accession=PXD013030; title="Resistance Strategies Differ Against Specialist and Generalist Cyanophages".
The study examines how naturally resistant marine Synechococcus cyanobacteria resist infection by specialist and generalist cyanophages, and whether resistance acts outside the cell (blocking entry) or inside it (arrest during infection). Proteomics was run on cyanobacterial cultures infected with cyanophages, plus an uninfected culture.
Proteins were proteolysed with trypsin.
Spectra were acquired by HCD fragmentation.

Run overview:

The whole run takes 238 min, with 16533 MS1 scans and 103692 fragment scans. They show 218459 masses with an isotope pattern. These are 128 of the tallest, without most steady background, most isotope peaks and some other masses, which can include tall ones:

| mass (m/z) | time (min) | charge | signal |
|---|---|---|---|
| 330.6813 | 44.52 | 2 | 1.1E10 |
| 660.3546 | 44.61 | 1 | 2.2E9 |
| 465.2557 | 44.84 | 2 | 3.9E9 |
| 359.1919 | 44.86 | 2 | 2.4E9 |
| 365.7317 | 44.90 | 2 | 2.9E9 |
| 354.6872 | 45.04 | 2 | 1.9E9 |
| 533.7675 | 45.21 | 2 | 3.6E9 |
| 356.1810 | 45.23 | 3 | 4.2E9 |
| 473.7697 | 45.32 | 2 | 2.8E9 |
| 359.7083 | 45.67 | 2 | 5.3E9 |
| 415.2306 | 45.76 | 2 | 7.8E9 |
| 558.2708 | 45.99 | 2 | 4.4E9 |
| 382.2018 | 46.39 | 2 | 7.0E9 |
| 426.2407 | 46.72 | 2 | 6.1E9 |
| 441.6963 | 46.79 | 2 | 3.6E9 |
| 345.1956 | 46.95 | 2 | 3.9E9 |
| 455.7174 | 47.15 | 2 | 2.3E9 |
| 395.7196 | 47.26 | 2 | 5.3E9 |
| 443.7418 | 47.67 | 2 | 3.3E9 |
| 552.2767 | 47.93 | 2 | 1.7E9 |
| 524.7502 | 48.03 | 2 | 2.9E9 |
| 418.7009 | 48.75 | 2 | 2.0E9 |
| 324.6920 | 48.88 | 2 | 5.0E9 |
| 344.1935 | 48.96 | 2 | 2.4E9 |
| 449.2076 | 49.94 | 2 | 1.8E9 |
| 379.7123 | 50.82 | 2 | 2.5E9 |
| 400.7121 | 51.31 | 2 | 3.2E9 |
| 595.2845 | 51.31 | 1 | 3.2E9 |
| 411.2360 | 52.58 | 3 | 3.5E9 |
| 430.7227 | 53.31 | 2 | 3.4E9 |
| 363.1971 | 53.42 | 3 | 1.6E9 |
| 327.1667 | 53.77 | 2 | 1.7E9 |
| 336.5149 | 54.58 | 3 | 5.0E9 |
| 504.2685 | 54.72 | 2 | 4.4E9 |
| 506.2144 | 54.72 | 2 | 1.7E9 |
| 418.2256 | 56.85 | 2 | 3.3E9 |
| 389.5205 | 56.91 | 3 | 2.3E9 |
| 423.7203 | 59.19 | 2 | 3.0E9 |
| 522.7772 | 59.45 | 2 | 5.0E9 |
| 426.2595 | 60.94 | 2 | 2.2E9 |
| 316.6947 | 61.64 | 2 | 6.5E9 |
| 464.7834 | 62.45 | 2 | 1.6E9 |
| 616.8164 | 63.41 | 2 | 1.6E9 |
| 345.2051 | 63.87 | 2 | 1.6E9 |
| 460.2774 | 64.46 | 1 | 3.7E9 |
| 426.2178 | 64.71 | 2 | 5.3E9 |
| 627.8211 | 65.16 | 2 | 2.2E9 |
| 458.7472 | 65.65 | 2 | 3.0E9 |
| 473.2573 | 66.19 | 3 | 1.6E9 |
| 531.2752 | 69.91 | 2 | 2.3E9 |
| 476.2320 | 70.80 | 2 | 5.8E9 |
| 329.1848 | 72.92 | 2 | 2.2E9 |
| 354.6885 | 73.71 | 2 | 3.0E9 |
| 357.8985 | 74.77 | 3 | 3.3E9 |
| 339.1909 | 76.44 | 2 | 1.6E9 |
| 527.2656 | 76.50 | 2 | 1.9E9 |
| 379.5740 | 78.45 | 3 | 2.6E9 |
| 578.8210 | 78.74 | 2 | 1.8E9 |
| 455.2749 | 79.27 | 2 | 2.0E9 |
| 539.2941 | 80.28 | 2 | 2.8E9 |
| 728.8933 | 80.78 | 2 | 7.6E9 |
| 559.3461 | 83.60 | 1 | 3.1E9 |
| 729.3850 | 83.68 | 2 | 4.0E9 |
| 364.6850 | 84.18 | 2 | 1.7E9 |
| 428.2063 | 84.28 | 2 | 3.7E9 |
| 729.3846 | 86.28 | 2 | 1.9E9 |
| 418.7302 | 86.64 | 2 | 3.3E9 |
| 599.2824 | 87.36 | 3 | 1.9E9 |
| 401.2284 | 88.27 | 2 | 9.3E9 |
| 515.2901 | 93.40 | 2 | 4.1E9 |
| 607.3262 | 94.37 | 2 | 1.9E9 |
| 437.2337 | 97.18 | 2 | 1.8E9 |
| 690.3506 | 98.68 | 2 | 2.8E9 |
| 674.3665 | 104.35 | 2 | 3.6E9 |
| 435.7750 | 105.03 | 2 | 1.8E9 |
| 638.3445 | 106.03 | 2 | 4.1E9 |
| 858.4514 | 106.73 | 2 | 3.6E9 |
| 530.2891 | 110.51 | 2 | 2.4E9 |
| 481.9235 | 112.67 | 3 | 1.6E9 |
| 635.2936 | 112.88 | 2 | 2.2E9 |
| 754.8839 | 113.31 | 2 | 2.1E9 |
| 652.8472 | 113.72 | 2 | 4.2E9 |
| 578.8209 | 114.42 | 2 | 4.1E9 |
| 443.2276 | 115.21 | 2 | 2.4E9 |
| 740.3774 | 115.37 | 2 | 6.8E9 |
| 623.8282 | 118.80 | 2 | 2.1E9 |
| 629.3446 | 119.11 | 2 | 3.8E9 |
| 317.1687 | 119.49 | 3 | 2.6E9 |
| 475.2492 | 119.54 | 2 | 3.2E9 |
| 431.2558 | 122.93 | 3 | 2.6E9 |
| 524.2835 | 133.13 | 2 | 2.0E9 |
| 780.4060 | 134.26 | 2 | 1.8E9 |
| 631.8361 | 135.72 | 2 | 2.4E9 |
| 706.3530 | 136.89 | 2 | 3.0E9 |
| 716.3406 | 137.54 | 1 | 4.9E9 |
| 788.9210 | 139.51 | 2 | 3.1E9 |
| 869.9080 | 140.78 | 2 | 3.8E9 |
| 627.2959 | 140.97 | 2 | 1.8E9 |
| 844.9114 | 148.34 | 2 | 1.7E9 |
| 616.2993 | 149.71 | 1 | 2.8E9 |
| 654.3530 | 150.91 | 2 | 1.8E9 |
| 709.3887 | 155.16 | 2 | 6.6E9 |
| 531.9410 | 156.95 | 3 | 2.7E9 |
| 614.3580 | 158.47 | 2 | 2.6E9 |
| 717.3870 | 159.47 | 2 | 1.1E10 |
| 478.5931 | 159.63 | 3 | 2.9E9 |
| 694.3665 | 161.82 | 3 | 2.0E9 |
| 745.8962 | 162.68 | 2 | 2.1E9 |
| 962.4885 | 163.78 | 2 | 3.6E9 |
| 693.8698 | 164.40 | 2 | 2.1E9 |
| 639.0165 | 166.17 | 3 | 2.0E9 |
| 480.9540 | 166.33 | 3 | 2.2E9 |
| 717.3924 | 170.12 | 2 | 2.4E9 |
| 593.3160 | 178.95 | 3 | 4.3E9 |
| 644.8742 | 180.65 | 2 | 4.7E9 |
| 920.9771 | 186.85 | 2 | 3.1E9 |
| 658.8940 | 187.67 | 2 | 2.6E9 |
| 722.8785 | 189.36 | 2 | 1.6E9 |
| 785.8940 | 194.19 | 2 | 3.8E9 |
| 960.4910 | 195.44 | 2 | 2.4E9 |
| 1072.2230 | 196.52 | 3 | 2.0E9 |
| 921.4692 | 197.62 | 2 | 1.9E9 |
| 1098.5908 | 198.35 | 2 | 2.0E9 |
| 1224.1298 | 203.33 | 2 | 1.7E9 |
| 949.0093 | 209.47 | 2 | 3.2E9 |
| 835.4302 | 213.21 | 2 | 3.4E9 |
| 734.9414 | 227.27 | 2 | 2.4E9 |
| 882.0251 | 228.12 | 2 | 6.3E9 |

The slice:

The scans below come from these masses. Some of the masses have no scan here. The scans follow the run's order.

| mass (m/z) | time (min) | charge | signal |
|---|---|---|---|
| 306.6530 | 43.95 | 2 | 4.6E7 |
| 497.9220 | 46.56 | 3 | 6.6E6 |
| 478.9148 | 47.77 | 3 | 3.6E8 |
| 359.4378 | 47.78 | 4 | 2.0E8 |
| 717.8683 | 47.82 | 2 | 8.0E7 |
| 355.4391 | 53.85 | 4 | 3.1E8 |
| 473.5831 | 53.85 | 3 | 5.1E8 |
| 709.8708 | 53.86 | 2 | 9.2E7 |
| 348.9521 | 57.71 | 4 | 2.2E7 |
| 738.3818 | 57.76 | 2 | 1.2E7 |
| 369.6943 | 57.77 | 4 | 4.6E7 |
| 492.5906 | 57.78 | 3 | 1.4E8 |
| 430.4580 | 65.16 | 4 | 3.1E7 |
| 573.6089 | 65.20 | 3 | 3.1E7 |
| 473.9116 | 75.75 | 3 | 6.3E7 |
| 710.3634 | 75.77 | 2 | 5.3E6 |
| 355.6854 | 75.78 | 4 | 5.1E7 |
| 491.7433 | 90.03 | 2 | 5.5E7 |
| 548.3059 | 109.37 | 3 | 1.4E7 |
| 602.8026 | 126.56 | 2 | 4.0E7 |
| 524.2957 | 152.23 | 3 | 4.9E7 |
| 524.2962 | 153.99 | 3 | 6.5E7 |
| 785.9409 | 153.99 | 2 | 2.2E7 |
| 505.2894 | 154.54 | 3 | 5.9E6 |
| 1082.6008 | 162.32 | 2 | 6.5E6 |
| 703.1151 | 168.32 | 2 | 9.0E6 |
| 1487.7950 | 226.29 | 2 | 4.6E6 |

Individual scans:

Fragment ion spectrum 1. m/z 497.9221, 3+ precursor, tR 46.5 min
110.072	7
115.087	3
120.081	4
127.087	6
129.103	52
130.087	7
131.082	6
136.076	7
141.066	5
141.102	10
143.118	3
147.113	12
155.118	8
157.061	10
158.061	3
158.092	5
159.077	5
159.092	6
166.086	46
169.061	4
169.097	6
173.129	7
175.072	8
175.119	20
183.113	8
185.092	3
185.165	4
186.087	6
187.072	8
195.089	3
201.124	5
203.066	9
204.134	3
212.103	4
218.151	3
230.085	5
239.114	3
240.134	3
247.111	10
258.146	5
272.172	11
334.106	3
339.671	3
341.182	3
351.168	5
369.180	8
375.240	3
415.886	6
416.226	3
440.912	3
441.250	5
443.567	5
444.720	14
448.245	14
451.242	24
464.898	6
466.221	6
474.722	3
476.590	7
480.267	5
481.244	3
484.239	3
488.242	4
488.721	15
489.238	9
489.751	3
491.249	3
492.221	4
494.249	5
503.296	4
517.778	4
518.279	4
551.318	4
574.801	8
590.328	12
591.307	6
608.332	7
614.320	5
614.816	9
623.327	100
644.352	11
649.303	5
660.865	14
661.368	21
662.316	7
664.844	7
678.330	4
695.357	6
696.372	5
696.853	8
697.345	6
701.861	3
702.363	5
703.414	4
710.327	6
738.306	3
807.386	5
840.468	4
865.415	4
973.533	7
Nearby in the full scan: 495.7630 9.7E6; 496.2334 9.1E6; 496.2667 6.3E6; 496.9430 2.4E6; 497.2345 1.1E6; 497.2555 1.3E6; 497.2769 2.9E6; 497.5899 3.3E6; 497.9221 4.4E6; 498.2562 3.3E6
Proposed peptide: VM[Oxidation]PNH[Carbamidomethyl]HLSQTVR
Confidence: leaning
Other possibilities: VM[Oxidation]PNHH[Carbamidomethyl]LSQTVR - doubtful
The fragments leave the site open.
Assignments (top candidate): imm H = 110.072, y1-NH3 = 158.092, y1 = 175.119, b2-CH4SO = 183.113, b2 = 247.111, y3 = 375.240, y10^3 = 415.886, y11^3 = 464.898, prec-CH4SO^3 = 476.590, y4 = 503.296, y8^2 = 517.778, y8^2 iso1 = 518.279, y9^2 = 574.801, y5 = 590.328, y10-H2O^2 = 614.320, y10-NH3^2 = 614.816, y10^2 = 623.327, y11-CH4SO^2 = 664.844, y11^2 = 696.853, y6 = 703.414, y7 = 840.468

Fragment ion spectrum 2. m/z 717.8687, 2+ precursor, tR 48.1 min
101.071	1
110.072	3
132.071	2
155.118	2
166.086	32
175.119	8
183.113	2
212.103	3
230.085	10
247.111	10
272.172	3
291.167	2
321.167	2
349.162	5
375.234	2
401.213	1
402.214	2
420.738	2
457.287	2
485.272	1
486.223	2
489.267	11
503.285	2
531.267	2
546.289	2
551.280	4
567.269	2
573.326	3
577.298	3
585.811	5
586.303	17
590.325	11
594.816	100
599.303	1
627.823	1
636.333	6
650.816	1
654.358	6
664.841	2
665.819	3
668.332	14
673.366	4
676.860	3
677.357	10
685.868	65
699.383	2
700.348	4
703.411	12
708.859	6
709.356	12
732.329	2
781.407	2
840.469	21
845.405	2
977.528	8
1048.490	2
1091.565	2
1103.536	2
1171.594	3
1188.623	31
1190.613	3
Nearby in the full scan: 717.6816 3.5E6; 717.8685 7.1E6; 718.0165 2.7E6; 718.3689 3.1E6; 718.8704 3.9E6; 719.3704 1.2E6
Proposed peptide: VM[Oxidation]PNHHLSQTVR
Confidence: confident
Other possibilities: nothing close
Assignments: imm Q = 101.071, imm H = 110.072, y1 = 175.119, b2-CH4SO = 183.113, internal PN = 212.103, b2 = 247.111, internal PNH = 349.162, y3 = 375.234, y7^2 = 420.738, internal PNHH = 486.223, y8^2 = 489.267, b5-CH4SO = 531.267, y9^2 = 546.289, y10-H2O^2 = 585.811, y10-NH3^2 = 586.303, y5 = 590.325, y10^2 = 594.816, internal PNHHL = 599.303, y11-CH4SO^2 = 636.333, y11^2 = 668.332, prec-CH4SO^2 = 685.868, y6 = 703.411, prec-H2O^2 = 708.859, prec-NH3^2 = 709.356, b6 = 732.329, b7-CH4SO = 781.407, y7 = 840.469, b7 = 845.405, y8 = 977.528, y9 = 1091.565, y10-NH3 = 1171.594, y10 = 1188.623

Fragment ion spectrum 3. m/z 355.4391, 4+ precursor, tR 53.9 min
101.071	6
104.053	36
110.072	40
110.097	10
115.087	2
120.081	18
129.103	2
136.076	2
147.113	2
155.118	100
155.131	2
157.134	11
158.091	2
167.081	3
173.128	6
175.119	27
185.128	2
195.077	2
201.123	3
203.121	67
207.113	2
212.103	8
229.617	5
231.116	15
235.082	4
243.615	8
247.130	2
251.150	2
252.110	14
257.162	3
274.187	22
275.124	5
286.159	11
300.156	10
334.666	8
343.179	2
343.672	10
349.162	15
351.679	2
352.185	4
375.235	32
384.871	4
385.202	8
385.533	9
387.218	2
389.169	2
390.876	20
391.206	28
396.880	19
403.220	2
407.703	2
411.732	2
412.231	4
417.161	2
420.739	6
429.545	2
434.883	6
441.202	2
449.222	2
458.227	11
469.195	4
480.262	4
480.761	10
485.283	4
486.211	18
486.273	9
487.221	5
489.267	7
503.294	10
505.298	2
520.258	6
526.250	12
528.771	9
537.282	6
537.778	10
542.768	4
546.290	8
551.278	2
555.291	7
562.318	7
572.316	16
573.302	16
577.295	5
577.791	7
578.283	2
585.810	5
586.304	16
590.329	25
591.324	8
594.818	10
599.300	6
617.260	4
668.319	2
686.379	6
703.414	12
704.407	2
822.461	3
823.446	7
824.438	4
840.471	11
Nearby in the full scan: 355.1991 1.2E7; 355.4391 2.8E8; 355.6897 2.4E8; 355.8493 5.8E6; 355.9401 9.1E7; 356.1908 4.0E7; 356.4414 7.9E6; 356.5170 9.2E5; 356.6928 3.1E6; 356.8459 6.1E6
Against scan 2, the neutral mass is about 16.00 Da lighter. The peaks in common include scan 2's y3, y5, y6, y7, y7^2, y8^2, y9^2 and y10^2. Moved by the same mass: scan 2's b2 to 231.116.
Proposed peptide: VMPNHHLSQTVR
Confidence: confident
Other possibilities: nothing close
Assignments: imm Q = 101.071, imm M = 104.053, imm H = 110.072, y1-NH3 = 158.091, internal LS-CO = 173.128, y1 = 175.119, internal LS = 201.123, a2 = 203.121, internal PN = 212.103, b2 = 231.116, internal HH-CO = 247.130, internal HL = 251.150, internal NH = 252.110, y2-NH3 = 257.162, y2 = 274.187, internal HH = 275.124, internal PNH = 349.162, y3 = 375.235, internal NHH = 389.169, y10^3 = 396.880, y7-H2O^2 = 411.732, y7^2 = 420.739, y8-H2O^2 = 480.262, y4-H2O = 485.283, y4-NH3 = 486.273, y8^2 = 489.267, y4 = 503.294, y9-H2O^2 = 537.282, y9-NH3^2 = 537.778, y9^2 = 546.290, y5-H2O = 572.316, y5-NH3 = 573.302, y10-H2O^2 = 585.810, y10-NH3^2 = 586.304, y5 = 590.329, y10^2 = 594.818, y6-NH3 = 686.379, y6 = 703.414, y7-H2O = 822.461, y7-NH3 = 823.446, y7 = 840.471

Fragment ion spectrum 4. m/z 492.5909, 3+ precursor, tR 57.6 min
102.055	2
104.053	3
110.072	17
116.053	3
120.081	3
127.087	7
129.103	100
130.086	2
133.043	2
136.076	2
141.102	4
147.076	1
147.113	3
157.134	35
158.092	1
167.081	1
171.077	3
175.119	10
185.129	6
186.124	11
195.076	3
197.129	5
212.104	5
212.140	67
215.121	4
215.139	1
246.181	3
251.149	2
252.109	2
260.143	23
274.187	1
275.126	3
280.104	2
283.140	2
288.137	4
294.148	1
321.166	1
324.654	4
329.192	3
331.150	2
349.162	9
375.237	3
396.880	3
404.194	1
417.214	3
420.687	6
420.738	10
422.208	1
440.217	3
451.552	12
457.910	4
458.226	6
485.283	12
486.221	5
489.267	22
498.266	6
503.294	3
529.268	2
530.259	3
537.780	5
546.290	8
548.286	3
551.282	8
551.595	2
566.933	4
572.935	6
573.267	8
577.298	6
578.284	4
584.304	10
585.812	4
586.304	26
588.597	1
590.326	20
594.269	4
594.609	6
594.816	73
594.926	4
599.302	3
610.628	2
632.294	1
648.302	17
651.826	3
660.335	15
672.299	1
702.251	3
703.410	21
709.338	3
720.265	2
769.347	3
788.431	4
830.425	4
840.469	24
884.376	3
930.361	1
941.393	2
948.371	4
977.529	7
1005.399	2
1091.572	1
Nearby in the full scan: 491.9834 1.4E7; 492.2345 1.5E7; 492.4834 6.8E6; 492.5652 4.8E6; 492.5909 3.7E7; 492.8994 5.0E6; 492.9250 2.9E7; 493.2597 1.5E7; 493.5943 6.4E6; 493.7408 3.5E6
Relative to scan 3, this peptide measures about 57.02 Da heavier. The peaks in common include scan 3's y5, y6, y7, y7^2, y8^2, y9^2, y10^2 and y10^3. Shifted by that mass: that scan's b2 to 288.137.
Proposed peptide: [Carbamidomethyl]-VMPNHHLSQTVR
Confidence: fairly confident
Other possibilities: nothing close
Assignments: imm M = 104.053, imm H = 110.072, a1 = 129.103, y1-NH3 = 158.092, y1 = 175.119, internal PN = 212.104, internal HL = 251.149, internal NH = 252.109, a2 = 260.143, y2 = 274.187, internal HH = 275.126, b2 = 288.137, internal PNH = 349.162, y3 = 375.237, y10^3 = 396.880, y7^2 = 420.738, y4-H2O = 485.283, internal PNHH = 486.221, y8^2 = 489.267, y4 = 503.294, y9-NH3^2 = 537.780, y9^2 = 546.290, y10-H2O^2 = 585.812, y10-NH3^2 = 586.304, y5 = 590.326, y10^2 = 594.816, internal PNHHL = 599.302, y11-NH3^2 = 651.826, y11^2 = 660.335, y6 = 703.410, y7 = 840.469, y8 = 977.529, y9 = 1091.572

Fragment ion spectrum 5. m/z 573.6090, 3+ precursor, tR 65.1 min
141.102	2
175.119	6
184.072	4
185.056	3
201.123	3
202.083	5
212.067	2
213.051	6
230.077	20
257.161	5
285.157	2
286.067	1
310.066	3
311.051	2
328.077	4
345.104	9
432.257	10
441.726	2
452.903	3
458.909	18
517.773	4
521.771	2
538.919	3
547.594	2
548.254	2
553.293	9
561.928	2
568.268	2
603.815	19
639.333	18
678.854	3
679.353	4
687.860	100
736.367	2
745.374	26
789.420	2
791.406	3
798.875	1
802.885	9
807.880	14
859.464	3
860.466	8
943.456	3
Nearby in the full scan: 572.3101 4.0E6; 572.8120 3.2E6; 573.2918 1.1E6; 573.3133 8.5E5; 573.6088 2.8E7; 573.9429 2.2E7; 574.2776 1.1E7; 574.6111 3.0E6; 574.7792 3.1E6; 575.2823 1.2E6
Proposed peptide: NDDPATASRPFDKER
Confidence: confident
Other possibilities: nothing close
Assignments: y1 = 175.119, a2 = 202.083, b2-H2O = 212.067, b2-NH3 = 213.051, b2 = 230.077, b3-NH3 = 328.077, b3 = 345.104, y3 = 432.257, y12^3 = 458.909, y8^2 = 517.773, y9^2 = 553.293, y10^2 = 603.815, y11^2 = 639.333, y12-H2O^2 = 678.854, y12-NH3^2 = 679.353, y12^2 = 687.860, y13-H2O^2 = 736.367, y13^2 = 745.374, y6 = 791.406, y14^2 = 802.885

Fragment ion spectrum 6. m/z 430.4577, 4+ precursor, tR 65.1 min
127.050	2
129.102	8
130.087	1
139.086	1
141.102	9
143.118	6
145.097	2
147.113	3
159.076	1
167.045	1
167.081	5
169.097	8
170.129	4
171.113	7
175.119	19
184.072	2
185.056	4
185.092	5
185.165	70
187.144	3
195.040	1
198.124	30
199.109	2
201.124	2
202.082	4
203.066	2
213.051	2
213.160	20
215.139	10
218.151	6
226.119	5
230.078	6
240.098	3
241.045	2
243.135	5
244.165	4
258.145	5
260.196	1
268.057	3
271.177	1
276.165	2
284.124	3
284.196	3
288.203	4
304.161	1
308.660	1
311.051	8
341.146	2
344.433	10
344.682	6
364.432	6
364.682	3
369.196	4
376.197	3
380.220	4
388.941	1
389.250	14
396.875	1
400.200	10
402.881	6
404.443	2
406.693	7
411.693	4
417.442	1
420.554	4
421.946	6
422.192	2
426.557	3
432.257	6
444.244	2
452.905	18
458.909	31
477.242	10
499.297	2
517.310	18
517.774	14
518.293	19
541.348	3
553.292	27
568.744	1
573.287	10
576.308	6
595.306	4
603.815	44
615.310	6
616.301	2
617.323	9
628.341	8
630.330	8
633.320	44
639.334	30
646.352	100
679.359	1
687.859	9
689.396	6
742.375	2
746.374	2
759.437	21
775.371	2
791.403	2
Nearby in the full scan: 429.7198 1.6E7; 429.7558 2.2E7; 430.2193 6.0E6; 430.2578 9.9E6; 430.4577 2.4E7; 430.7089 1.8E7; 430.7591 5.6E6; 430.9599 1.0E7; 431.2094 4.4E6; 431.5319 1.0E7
The same neutral mass as scan 5, in a different charge state and at about the same time. Shared peaks include that scan's y3, y6, y8^2, y9^2, y10^2, y11^2, y12^2 and y12^3.
Proposed peptide: NDDPATASRPFDKER
Confidence: confident
Other possibilities: nothing close
Assignments: y1 = 175.119, a2 = 202.082, b2-NH3 = 213.051, b2 = 230.078, internal DPA = 284.124, y2 = 304.161, y12^4 = 344.433, y12^4 iso1 = 344.682, y9^3 = 369.196, y10^3 = 402.881, y11^3 = 426.557, y3 = 432.257, y12^3 = 458.909, y8^2 = 517.774, y9^2 = 553.292, y10-NH3^2 = 595.306, y10^2 = 603.815, y11-H2O^2 = 630.330, y11^2 = 639.334, y12^2 = 687.859, y6 = 791.403

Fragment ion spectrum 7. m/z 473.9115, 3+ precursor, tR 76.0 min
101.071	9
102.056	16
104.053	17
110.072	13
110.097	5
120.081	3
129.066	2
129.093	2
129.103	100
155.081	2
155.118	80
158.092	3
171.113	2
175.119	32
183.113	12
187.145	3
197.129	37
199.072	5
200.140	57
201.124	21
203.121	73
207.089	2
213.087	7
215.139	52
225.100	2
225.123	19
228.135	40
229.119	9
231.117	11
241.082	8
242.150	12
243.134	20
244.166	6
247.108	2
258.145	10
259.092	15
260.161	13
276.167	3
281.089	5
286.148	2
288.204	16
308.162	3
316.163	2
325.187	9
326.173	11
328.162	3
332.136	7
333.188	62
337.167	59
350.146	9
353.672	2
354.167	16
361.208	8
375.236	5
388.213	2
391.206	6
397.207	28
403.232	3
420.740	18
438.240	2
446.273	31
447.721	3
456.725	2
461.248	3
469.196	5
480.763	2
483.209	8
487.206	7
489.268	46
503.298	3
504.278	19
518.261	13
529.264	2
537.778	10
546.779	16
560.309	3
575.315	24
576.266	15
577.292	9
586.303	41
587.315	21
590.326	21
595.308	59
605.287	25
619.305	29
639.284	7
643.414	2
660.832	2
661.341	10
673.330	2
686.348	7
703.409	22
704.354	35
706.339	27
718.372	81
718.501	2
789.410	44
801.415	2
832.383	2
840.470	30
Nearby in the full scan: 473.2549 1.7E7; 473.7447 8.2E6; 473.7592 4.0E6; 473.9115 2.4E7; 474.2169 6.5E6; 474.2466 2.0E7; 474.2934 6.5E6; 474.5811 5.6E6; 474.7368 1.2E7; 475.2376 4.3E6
Compared with scan 3, this peptide measures about 0.99 Da heavier. Shared peaks include that scan's y1, y3, y4, y5, y6, y7, y7^2 and y8^2. Shifted by that mass, divided by the ion's charge: that scan's y9^2 to 546.779, y10^2 to 595.308, y10^3 to 397.207.
Proposed peptide: VMPN[Deamidated]HHLSQTVR
Confidence: confident
Other possibilities: nothing close
Assignments: imm Q = 101.071, imm M = 104.053, imm H = 110.072, y1-NH3 = 158.092, y1 = 175.119, a2 = 203.121, b2 = 231.117, internal PN[Deamidated]H = 350.146, y3 = 375.236, y10^3 = 397.207, y7^2 = 420.740, internal PN[Deamidated]HH = 487.206, y8^2 = 489.268, y4 = 503.298, y9-H2O^2 = 537.778, y9^2 = 546.779, y10-H2O^2 = 586.303, y5 = 590.326, y10^2 = 595.308, y11^2 = 660.832, y6 = 703.409, y7 = 840.470

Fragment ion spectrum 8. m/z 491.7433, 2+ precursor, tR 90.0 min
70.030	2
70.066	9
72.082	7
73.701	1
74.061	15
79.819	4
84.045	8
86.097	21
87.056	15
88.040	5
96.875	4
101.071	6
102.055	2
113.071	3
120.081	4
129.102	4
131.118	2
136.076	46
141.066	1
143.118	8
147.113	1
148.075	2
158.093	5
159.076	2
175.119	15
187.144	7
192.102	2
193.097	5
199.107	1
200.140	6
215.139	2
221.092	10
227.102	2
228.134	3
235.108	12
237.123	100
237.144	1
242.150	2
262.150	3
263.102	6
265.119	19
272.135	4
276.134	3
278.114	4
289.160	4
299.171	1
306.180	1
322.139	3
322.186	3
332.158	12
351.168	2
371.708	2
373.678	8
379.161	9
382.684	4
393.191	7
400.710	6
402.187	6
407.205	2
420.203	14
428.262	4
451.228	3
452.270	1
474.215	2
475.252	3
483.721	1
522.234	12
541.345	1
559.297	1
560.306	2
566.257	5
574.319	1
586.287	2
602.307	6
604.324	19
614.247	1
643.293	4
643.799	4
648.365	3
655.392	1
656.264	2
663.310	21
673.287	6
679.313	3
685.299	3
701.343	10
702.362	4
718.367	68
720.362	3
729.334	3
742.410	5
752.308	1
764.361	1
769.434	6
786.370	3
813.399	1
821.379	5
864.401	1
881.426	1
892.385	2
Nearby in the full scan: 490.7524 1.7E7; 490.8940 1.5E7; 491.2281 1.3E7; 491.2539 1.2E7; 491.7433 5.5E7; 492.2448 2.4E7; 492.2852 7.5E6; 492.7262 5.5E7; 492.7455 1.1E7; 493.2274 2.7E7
Proposed peptide: TYNLAMNR
Confidence: confident
Other possibilities: nothing close
Assignments: a1 = 74.061, imm L/I = 86.097, imm N = 87.056, imm Y = 136.076, y1-NH3 = 158.093, y1 = 175.119, internal NL-CO = 200.140, internal NL = 228.134, a2 = 237.123, b2 = 265.119, y2-NH3 = 272.135, internal YN = 278.114, y2 = 289.160, internal NLA = 299.171, a3 = 351.168, b3 = 379.161, y3 = 420.203, y4-NH3 = 474.215, y5 = 604.324, y6-NH3 = 701.343, y6 = 718.367, y7-NH3 = 864.401, y7 = 881.426
Likely co-fragmented peptide: YGTPDEFR [z=2] - b2 = 221.092, b3 = 322.139, y2 = 322.186, y3 = 451.228, y4 = 566.257, y5 = 663.310, y6 = 764.361, y7 = 821.379

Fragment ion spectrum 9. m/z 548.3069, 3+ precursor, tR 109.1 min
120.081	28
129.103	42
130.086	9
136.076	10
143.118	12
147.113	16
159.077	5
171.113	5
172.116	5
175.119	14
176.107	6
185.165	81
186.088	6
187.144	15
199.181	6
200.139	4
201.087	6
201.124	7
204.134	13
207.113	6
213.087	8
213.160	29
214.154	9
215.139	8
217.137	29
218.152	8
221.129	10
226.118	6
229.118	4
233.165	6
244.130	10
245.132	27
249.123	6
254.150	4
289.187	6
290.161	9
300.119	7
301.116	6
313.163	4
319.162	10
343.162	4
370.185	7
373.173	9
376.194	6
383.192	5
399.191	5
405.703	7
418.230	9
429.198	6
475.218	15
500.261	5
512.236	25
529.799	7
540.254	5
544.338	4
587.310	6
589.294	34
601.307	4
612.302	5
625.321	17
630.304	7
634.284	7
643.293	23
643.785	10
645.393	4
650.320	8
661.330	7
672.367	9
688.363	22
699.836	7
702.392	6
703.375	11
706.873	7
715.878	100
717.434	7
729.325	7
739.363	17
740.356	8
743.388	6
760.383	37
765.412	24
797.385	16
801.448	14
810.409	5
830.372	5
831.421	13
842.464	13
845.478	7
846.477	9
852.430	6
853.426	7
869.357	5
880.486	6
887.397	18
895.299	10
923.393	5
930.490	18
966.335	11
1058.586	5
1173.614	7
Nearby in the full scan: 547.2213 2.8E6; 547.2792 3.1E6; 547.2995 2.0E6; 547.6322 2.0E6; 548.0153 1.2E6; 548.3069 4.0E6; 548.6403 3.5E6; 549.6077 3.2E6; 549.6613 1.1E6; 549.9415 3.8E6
Proposed peptide: IVSGIDKELVGNEAAK
Confidence: confident
Other possibilities: nothing close
Assignments: y1-H2O = 129.103, y1-NH3 = 130.086, y1 = 147.113, a2 = 185.165, y2-H2O = 200.139, y2-NH3 = 201.124, b2 = 213.160, y2 = 218.152, internal VSG-H2O = 226.118, internal VSG = 244.130, y3 = 289.187, internal GNE = 301.116, internal DKE = 373.173, y4 = 418.230, y10^2 = 529.799, y11^2 = 587.310, y6 = 589.294, y13^2 = 672.367, y7 = 688.363, y14-H2O^2 = 706.873, y14^2 = 715.878, y15^2 = 765.412, y8 = 801.448, b8 = 842.464, y9 = 930.490, y10 = 1058.586, y11 = 1173.614

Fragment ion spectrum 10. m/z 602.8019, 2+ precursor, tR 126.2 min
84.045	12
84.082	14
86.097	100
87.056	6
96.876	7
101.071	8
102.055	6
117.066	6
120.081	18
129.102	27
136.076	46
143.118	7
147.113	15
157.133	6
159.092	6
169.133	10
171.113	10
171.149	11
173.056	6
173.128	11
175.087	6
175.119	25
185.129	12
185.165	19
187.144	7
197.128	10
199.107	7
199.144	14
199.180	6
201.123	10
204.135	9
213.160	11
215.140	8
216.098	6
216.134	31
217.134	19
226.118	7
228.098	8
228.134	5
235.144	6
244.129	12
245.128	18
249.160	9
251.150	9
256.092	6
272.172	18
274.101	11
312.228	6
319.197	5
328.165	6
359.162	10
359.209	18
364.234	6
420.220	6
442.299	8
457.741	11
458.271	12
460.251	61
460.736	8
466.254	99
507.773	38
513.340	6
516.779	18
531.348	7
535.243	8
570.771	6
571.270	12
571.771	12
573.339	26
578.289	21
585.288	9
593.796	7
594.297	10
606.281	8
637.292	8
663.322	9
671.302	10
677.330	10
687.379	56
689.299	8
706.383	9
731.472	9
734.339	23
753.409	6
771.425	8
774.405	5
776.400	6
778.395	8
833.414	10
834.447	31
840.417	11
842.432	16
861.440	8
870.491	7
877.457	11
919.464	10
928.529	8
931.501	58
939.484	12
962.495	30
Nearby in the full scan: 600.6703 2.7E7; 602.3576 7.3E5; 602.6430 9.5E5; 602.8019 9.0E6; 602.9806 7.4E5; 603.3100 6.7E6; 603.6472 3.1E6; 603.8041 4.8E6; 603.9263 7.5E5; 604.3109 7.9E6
Proposed peptide: GDTPFNITSPR
Confidence: confident
Other possibilities: nothing close
Assignments: imm L/I = 86.097, imm N = 87.056, imm F = 120.081, internal TP-CO = 171.113, b2 = 173.056, y1 = 175.119, internal IT-CO = 187.144, internal IT-H2O = 197.128, internal TP = 199.107, internal IT = 215.140, internal PF-CO = 217.134, internal NI = 228.134, internal PF = 245.128, b3-H2O = 256.092, y2 = 272.172, b3 = 274.101, y8-NH3^2 = 457.741, y4 = 460.251, y8^2 = 466.254, y9-H2O^2 = 507.773, y9^2 = 516.779, y5 = 573.339, prec-H2O^2 = 593.796, y6 = 687.379, y7 = 834.447, y8 = 931.501

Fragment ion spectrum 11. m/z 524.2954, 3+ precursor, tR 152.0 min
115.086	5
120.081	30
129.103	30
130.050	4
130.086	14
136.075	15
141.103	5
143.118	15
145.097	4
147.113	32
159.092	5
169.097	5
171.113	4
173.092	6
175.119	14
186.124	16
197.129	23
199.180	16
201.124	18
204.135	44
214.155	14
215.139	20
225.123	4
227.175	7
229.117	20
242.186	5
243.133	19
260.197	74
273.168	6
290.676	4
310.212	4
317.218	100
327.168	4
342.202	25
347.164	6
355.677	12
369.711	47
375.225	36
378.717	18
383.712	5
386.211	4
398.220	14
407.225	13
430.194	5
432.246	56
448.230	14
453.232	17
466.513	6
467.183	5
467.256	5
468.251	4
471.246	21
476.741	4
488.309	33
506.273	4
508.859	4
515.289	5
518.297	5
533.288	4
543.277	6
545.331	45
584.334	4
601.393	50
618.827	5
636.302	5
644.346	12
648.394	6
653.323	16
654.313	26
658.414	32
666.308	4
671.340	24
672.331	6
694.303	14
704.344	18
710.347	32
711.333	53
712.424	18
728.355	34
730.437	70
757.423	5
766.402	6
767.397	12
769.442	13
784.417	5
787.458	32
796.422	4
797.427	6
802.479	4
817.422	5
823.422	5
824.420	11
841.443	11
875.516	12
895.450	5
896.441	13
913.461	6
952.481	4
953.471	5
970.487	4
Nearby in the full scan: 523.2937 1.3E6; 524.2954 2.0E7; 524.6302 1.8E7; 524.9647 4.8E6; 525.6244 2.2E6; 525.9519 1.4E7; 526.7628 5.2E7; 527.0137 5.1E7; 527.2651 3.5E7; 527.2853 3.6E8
Proposed peptide: QIKDE[Carbamidomethyl]GIELIDLK
Confidence: tentative
Other possibilities: QIK[Carbamidomethyl]DEGIELIDLK - doubtful; QIKD[Carbamidomethyl]EGIELIDLK - doubtful
The fragments leave the site open.
Assignments (top candidate): y1-H2O = 129.103, y1-NH3 = 130.086, y1 = 147.113, a2 = 214.155, b2-NH3 = 225.123, y2-H2O = 242.186, y2 = 260.197, b5-H2O^2 = 327.168, internal LID = 342.202, b6-H2O^2 = 355.677, y3 = 375.225, internal KDE[Carbamidomethyl] = 430.194, b4-NH3 = 468.251, internal ELID = 471.246, b8-H2O^2 = 476.741, y4 = 488.309, prec-H2O^3 = 518.297, b9-H2O^2 = 533.288, internal IKDE[Carbamidomethyl] = 543.277, y5 = 601.393, b5-H2O = 653.323, b5-NH3 = 654.313, b5 = 671.340, b6-H2O = 710.347, b6-NH3 = 711.333, y6-H2O = 712.424, b6 = 728.355, y6 = 730.437, b7-NH3 = 824.420, b7 = 841.443, b8-H2O = 952.481, b8 = 970.487

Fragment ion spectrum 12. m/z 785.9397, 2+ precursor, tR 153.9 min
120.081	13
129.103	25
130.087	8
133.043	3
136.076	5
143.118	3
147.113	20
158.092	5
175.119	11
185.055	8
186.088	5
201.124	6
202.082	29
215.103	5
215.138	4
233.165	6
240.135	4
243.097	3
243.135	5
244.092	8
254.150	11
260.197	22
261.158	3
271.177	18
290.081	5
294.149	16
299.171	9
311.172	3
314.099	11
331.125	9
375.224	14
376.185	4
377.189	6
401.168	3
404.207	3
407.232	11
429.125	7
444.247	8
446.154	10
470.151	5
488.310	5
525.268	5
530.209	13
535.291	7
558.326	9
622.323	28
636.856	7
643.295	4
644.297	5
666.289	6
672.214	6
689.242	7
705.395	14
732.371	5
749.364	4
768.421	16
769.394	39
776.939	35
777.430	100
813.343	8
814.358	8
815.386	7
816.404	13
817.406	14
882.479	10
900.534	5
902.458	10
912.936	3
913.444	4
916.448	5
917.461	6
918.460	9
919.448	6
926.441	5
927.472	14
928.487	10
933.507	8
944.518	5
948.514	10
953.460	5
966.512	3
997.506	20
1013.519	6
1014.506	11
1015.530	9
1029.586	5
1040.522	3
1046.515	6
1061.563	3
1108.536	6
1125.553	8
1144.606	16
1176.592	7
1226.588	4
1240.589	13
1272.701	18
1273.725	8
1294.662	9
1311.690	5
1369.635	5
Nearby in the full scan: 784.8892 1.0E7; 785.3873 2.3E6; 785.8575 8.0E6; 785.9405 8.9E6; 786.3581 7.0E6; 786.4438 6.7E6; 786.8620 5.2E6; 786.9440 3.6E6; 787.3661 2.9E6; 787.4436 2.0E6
Proposed peptide: [Carbamidomethyl]-QIKDEGIELIDLK
Confidence: fairly confident
Other possibilities: nothing close
Assignments: y1-H2O = 129.103, y1-NH3 = 130.087, y1 = 147.113, a1 = 158.092, b1 = 186.088, y2 = 260.197, a2 = 271.177, b2 = 299.171, y3 = 375.224, y4 = 488.310, b4-NH3 = 525.268, y11^2 = 636.856, prec-H2O^2 = 776.939, prec-NH3^2 = 777.430, y8 = 900.534, b8-NH3 = 953.460, y9 = 1029.586, y10 = 1144.606, y11 = 1272.701, b11-NH3 = 1294.662, b11 = 1311.690

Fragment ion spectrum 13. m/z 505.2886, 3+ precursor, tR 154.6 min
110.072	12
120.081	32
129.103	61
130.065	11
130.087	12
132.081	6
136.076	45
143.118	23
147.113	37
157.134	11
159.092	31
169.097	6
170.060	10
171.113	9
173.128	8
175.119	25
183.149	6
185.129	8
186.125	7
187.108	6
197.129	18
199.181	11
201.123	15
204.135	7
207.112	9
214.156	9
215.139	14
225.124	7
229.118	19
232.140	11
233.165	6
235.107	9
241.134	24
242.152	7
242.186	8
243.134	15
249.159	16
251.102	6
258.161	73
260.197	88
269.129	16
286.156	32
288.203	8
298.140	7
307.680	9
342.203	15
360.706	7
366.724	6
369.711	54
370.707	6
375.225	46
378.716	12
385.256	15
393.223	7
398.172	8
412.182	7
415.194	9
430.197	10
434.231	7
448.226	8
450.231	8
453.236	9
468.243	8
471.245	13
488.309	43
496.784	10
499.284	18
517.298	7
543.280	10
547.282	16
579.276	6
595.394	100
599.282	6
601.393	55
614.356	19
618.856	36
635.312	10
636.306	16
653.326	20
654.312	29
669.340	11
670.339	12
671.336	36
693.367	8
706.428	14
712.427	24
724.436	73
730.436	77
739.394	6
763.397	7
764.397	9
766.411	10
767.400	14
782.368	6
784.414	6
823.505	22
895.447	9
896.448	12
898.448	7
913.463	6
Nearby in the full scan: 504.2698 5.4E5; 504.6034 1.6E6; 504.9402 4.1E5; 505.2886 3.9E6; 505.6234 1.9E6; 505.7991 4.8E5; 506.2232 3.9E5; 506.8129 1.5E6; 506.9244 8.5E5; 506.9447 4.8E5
Against scan 12, the neutral mass is about 57.02 Da lighter. Shared peaks include scan 12's y1, y2, y3 and y4. Moved by the same mass: that scan's b2 to 242.152.
Proposed peptide: QIKDEGIELIDLK
Confidence: confident
Other possibilities: nothing close
Assignments: y1-H2O = 129.103, y1-NH3 = 130.087, y1 = 147.113, a2 = 214.156, b2-NH3 = 225.124, b2 = 242.152, y2-H2O = 242.186, y2 = 260.197, internal LID = 342.203, y3 = 375.225, internal KDEG = 430.197, b8-H2O^2 = 448.226, b4-NH3 = 468.243, internal ELID = 471.245, y4 = 488.309, prec-H2O^3 = 499.284, y5 = 601.393, b6-H2O = 653.326, b6-NH3 = 654.312, b6 = 671.336, y6-H2O = 712.427, y6 = 730.436, b7-H2O = 766.411, b7-NH3 = 767.400, b7 = 784.414, b8-H2O = 895.447, b8 = 913.463

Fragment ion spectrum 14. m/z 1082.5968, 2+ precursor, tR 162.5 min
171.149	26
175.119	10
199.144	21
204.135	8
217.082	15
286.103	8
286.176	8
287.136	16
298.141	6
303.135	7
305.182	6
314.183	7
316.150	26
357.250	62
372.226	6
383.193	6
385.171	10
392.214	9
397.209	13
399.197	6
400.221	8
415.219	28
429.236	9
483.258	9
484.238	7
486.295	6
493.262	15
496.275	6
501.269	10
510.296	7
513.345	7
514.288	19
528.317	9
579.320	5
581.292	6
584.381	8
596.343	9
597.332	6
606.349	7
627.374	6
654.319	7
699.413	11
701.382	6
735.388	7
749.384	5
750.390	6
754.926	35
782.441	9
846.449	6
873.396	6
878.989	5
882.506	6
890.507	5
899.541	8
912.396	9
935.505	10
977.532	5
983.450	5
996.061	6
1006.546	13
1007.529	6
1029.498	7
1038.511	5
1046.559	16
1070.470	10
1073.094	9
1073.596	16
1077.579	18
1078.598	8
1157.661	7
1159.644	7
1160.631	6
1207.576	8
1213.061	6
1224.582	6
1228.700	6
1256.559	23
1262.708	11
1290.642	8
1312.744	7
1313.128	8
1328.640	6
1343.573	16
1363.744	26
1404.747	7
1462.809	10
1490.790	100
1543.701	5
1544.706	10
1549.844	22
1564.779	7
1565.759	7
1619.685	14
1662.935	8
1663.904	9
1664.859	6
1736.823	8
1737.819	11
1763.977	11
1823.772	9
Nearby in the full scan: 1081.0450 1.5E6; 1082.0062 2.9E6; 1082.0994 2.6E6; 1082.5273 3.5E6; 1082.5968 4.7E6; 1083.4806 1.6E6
Proposed peptide: TANITLSVTK[Carboxymethyl]AASLEITSTGK
Confidence: leaning
Other possibilities: nothing close
Assignments: y2 = 204.135, b3 = 287.136, y3 = 305.182, a4 = 372.226, b4-NH3 = 383.193, y4 = 392.214, b4 = 400.221, b5-H2O = 483.258, b5-NH3 = 484.238, y5 = 493.262, b5 = 501.269, b6-H2O = 596.343, y6 = 606.349, b7 = 701.382, y7 = 735.388, b8-H2O = 782.441, y9 = 935.505, y10 = 1006.546, y11 = 1077.579, y16 = 1663.904

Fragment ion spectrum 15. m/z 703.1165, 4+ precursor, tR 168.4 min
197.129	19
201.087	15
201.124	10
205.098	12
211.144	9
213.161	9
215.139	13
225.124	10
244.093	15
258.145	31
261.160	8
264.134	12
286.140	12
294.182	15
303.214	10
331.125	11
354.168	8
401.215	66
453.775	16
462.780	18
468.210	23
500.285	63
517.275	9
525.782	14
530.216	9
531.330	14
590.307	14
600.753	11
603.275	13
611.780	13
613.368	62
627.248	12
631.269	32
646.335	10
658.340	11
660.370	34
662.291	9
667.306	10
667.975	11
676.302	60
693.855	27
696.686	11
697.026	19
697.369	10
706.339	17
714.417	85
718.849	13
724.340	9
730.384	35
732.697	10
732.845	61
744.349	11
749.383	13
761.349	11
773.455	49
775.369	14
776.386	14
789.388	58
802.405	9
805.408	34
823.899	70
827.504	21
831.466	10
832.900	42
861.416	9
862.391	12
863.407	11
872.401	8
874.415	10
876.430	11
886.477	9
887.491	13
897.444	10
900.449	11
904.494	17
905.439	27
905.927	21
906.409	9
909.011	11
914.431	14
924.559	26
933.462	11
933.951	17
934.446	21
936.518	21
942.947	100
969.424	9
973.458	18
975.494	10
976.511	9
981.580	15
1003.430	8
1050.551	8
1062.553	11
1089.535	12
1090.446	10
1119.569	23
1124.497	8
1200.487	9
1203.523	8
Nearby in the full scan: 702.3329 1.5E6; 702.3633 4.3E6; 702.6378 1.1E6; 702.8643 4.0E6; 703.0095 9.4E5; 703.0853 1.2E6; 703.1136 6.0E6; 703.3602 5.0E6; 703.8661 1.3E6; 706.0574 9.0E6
Proposed peptide: SDRAPVGSSNHNEILSYGPLTLVPER at M+1
Confidence: confident
Other possibilities: nothing close
Assignments: internal PV = 197.129, internal LS = 201.124, internal PL = 211.144, internal LV = 213.161, internal LT = 215.139, internal NE = 244.093, b5^2 = 264.134, y3 = 401.215, y8-H2O^2 = 453.775, y8^2 = 462.780, y4 = 500.285, b12-NH3^2 = 603.275, b12^2 = 611.780, y5 = 613.368, b13-H2O^2 = 667.306, b13^2 = 676.302, y6 = 714.417, b14-NH3^2 = 724.340, b21^3 = 732.697, b14^2 = 732.845, b15^2 = 789.388, b16-H2O^2 = 823.899, y7 = 827.504, b16^2 = 832.900, b17-H2O^2 = 905.439, b17-NH3^2 = 905.927, b17^2 = 914.431, y8 = 924.559, b18-H2O^2 = 933.951, b18-NH3^2 = 934.446, b18^2 = 942.947, y17^2 = 976.511, y9 = 981.580, b21-H2O^2 = 1089.535

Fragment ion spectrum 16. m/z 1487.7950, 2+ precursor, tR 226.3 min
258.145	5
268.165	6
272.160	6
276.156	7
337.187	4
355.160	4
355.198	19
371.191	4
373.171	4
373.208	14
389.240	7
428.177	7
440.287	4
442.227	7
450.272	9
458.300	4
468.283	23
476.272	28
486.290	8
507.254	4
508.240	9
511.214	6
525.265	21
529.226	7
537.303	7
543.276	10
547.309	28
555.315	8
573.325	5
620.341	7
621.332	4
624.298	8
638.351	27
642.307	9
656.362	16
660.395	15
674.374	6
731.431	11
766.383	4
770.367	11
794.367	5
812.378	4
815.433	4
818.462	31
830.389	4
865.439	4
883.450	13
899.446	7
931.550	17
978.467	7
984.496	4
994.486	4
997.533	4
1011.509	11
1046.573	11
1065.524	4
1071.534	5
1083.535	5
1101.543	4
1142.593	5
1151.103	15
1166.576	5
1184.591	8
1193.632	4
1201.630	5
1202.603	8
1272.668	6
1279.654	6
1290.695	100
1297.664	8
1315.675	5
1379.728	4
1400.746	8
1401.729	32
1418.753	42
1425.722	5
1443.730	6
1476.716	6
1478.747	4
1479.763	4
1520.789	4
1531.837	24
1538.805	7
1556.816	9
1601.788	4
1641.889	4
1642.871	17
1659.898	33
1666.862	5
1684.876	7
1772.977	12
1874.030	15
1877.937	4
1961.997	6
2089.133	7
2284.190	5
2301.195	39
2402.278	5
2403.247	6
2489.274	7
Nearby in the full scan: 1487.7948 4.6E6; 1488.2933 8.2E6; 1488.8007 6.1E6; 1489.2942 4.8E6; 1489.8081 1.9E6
Proposed peptide: SLATLSTPDSQTIQIQPFDISALASIEK
Confidence: confident
Other possibilities: nothing close
Assignments: y2-H2O = 258.145, b3 = 272.160, y2 = 276.156, b4-H2O = 355.198, b4 = 373.208, y3 = 389.240, internal PDSQ = 428.177, a5 = 458.300, b5-H2O = 468.283, y4 = 476.272, b5 = 486.290, internal PDSQT = 529.226, y5 = 547.309, b6-H2O = 555.315, b6 = 573.325, internal PDSQTI = 642.307, b7-H2O = 656.362, y6 = 660.395, b7 = 674.374, y7 = 731.431, y8 = 818.462, y9 = 931.550, y10 = 1046.573, b11-H2O = 1083.535, b11 = 1101.543, y21-NH3^2 = 1142.593, y21^2 = 1151.103, b12-H2O = 1184.591, y11 = 1193.632, y22^2 = 1201.630, y12 = 1290.695, b13-H2O = 1297.664, b13 = 1315.675, y13-H2O = 1400.746, y13-NH3 = 1401.729, y13 = 1418.753, b14-H2O = 1425.722, b14 = 1443.730, y14 = 1531.837, b15-H2O = 1538.805, b15 = 1556.816, y15-H2O = 1641.889, y15-NH3 = 1642.871, y15 = 1659.898, b16-H2O = 1666.862, b16 = 1684.876, y16 = 1772.977, y17 = 1874.030, y19 = 2089.133, y21-NH3 = 2284.190, y21 = 2301.195, y23 = 2489.274

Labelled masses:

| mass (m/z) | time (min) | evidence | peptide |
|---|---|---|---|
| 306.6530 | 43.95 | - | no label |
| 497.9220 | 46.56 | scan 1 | VM[Oxidation]PNH[Carbamidomethyl]HLSQTVR (uncertain) |
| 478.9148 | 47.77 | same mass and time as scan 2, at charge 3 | VM[Oxidation]PNHHLSQTVR |
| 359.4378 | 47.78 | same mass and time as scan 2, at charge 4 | VM[Oxidation]PNHHLSQTVR |
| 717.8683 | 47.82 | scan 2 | VM[Oxidation]PNHHLSQTVR |
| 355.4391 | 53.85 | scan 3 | VMPNHHLSQTVR |
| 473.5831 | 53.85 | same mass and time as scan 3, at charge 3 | VMPNHHLSQTVR |
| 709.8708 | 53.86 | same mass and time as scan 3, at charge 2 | VMPNHHLSQTVR |
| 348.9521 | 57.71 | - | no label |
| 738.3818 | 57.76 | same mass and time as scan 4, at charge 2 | [Carbamidomethyl]-VMPNHHLSQTVR |
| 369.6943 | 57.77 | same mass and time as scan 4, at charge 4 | [Carbamidomethyl]-VMPNHHLSQTVR |
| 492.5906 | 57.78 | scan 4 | [Carbamidomethyl]-VMPNHHLSQTVR |
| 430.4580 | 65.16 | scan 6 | NDDPATASRPFDKER |
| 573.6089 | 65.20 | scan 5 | NDDPATASRPFDKER |
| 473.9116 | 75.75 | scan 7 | VMPN[Deamidated]HHLSQTVR |
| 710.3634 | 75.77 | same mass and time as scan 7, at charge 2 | VMPN[Deamidated]HHLSQTVR |
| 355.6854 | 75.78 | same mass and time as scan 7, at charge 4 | VMPN[Deamidated]HHLSQTVR |
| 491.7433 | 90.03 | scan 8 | TYNLAMNR |
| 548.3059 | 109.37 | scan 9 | IVSGIDKELVGNEAAK |
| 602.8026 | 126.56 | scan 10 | GDTPFNITSPR |
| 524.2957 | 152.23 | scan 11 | QIKDE[Carbamidomethyl]GIELIDLK (only a guess) |
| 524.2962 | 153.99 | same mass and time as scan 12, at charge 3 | [Carbamidomethyl]-QIKDEGIELIDLK |
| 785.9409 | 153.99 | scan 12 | [Carbamidomethyl]-QIKDEGIELIDLK |
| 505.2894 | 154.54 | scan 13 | QIKDEGIELIDLK |
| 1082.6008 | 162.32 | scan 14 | TANITLSVTK[Carboxymethyl]AASLEITSTGK (uncertain) |
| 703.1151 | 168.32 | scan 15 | SDRAPVGSSNHNEILSYGPLTLVPER at M+1 |
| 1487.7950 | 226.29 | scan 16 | SLATLSTPDSQTIQIQPFDISALASIEK |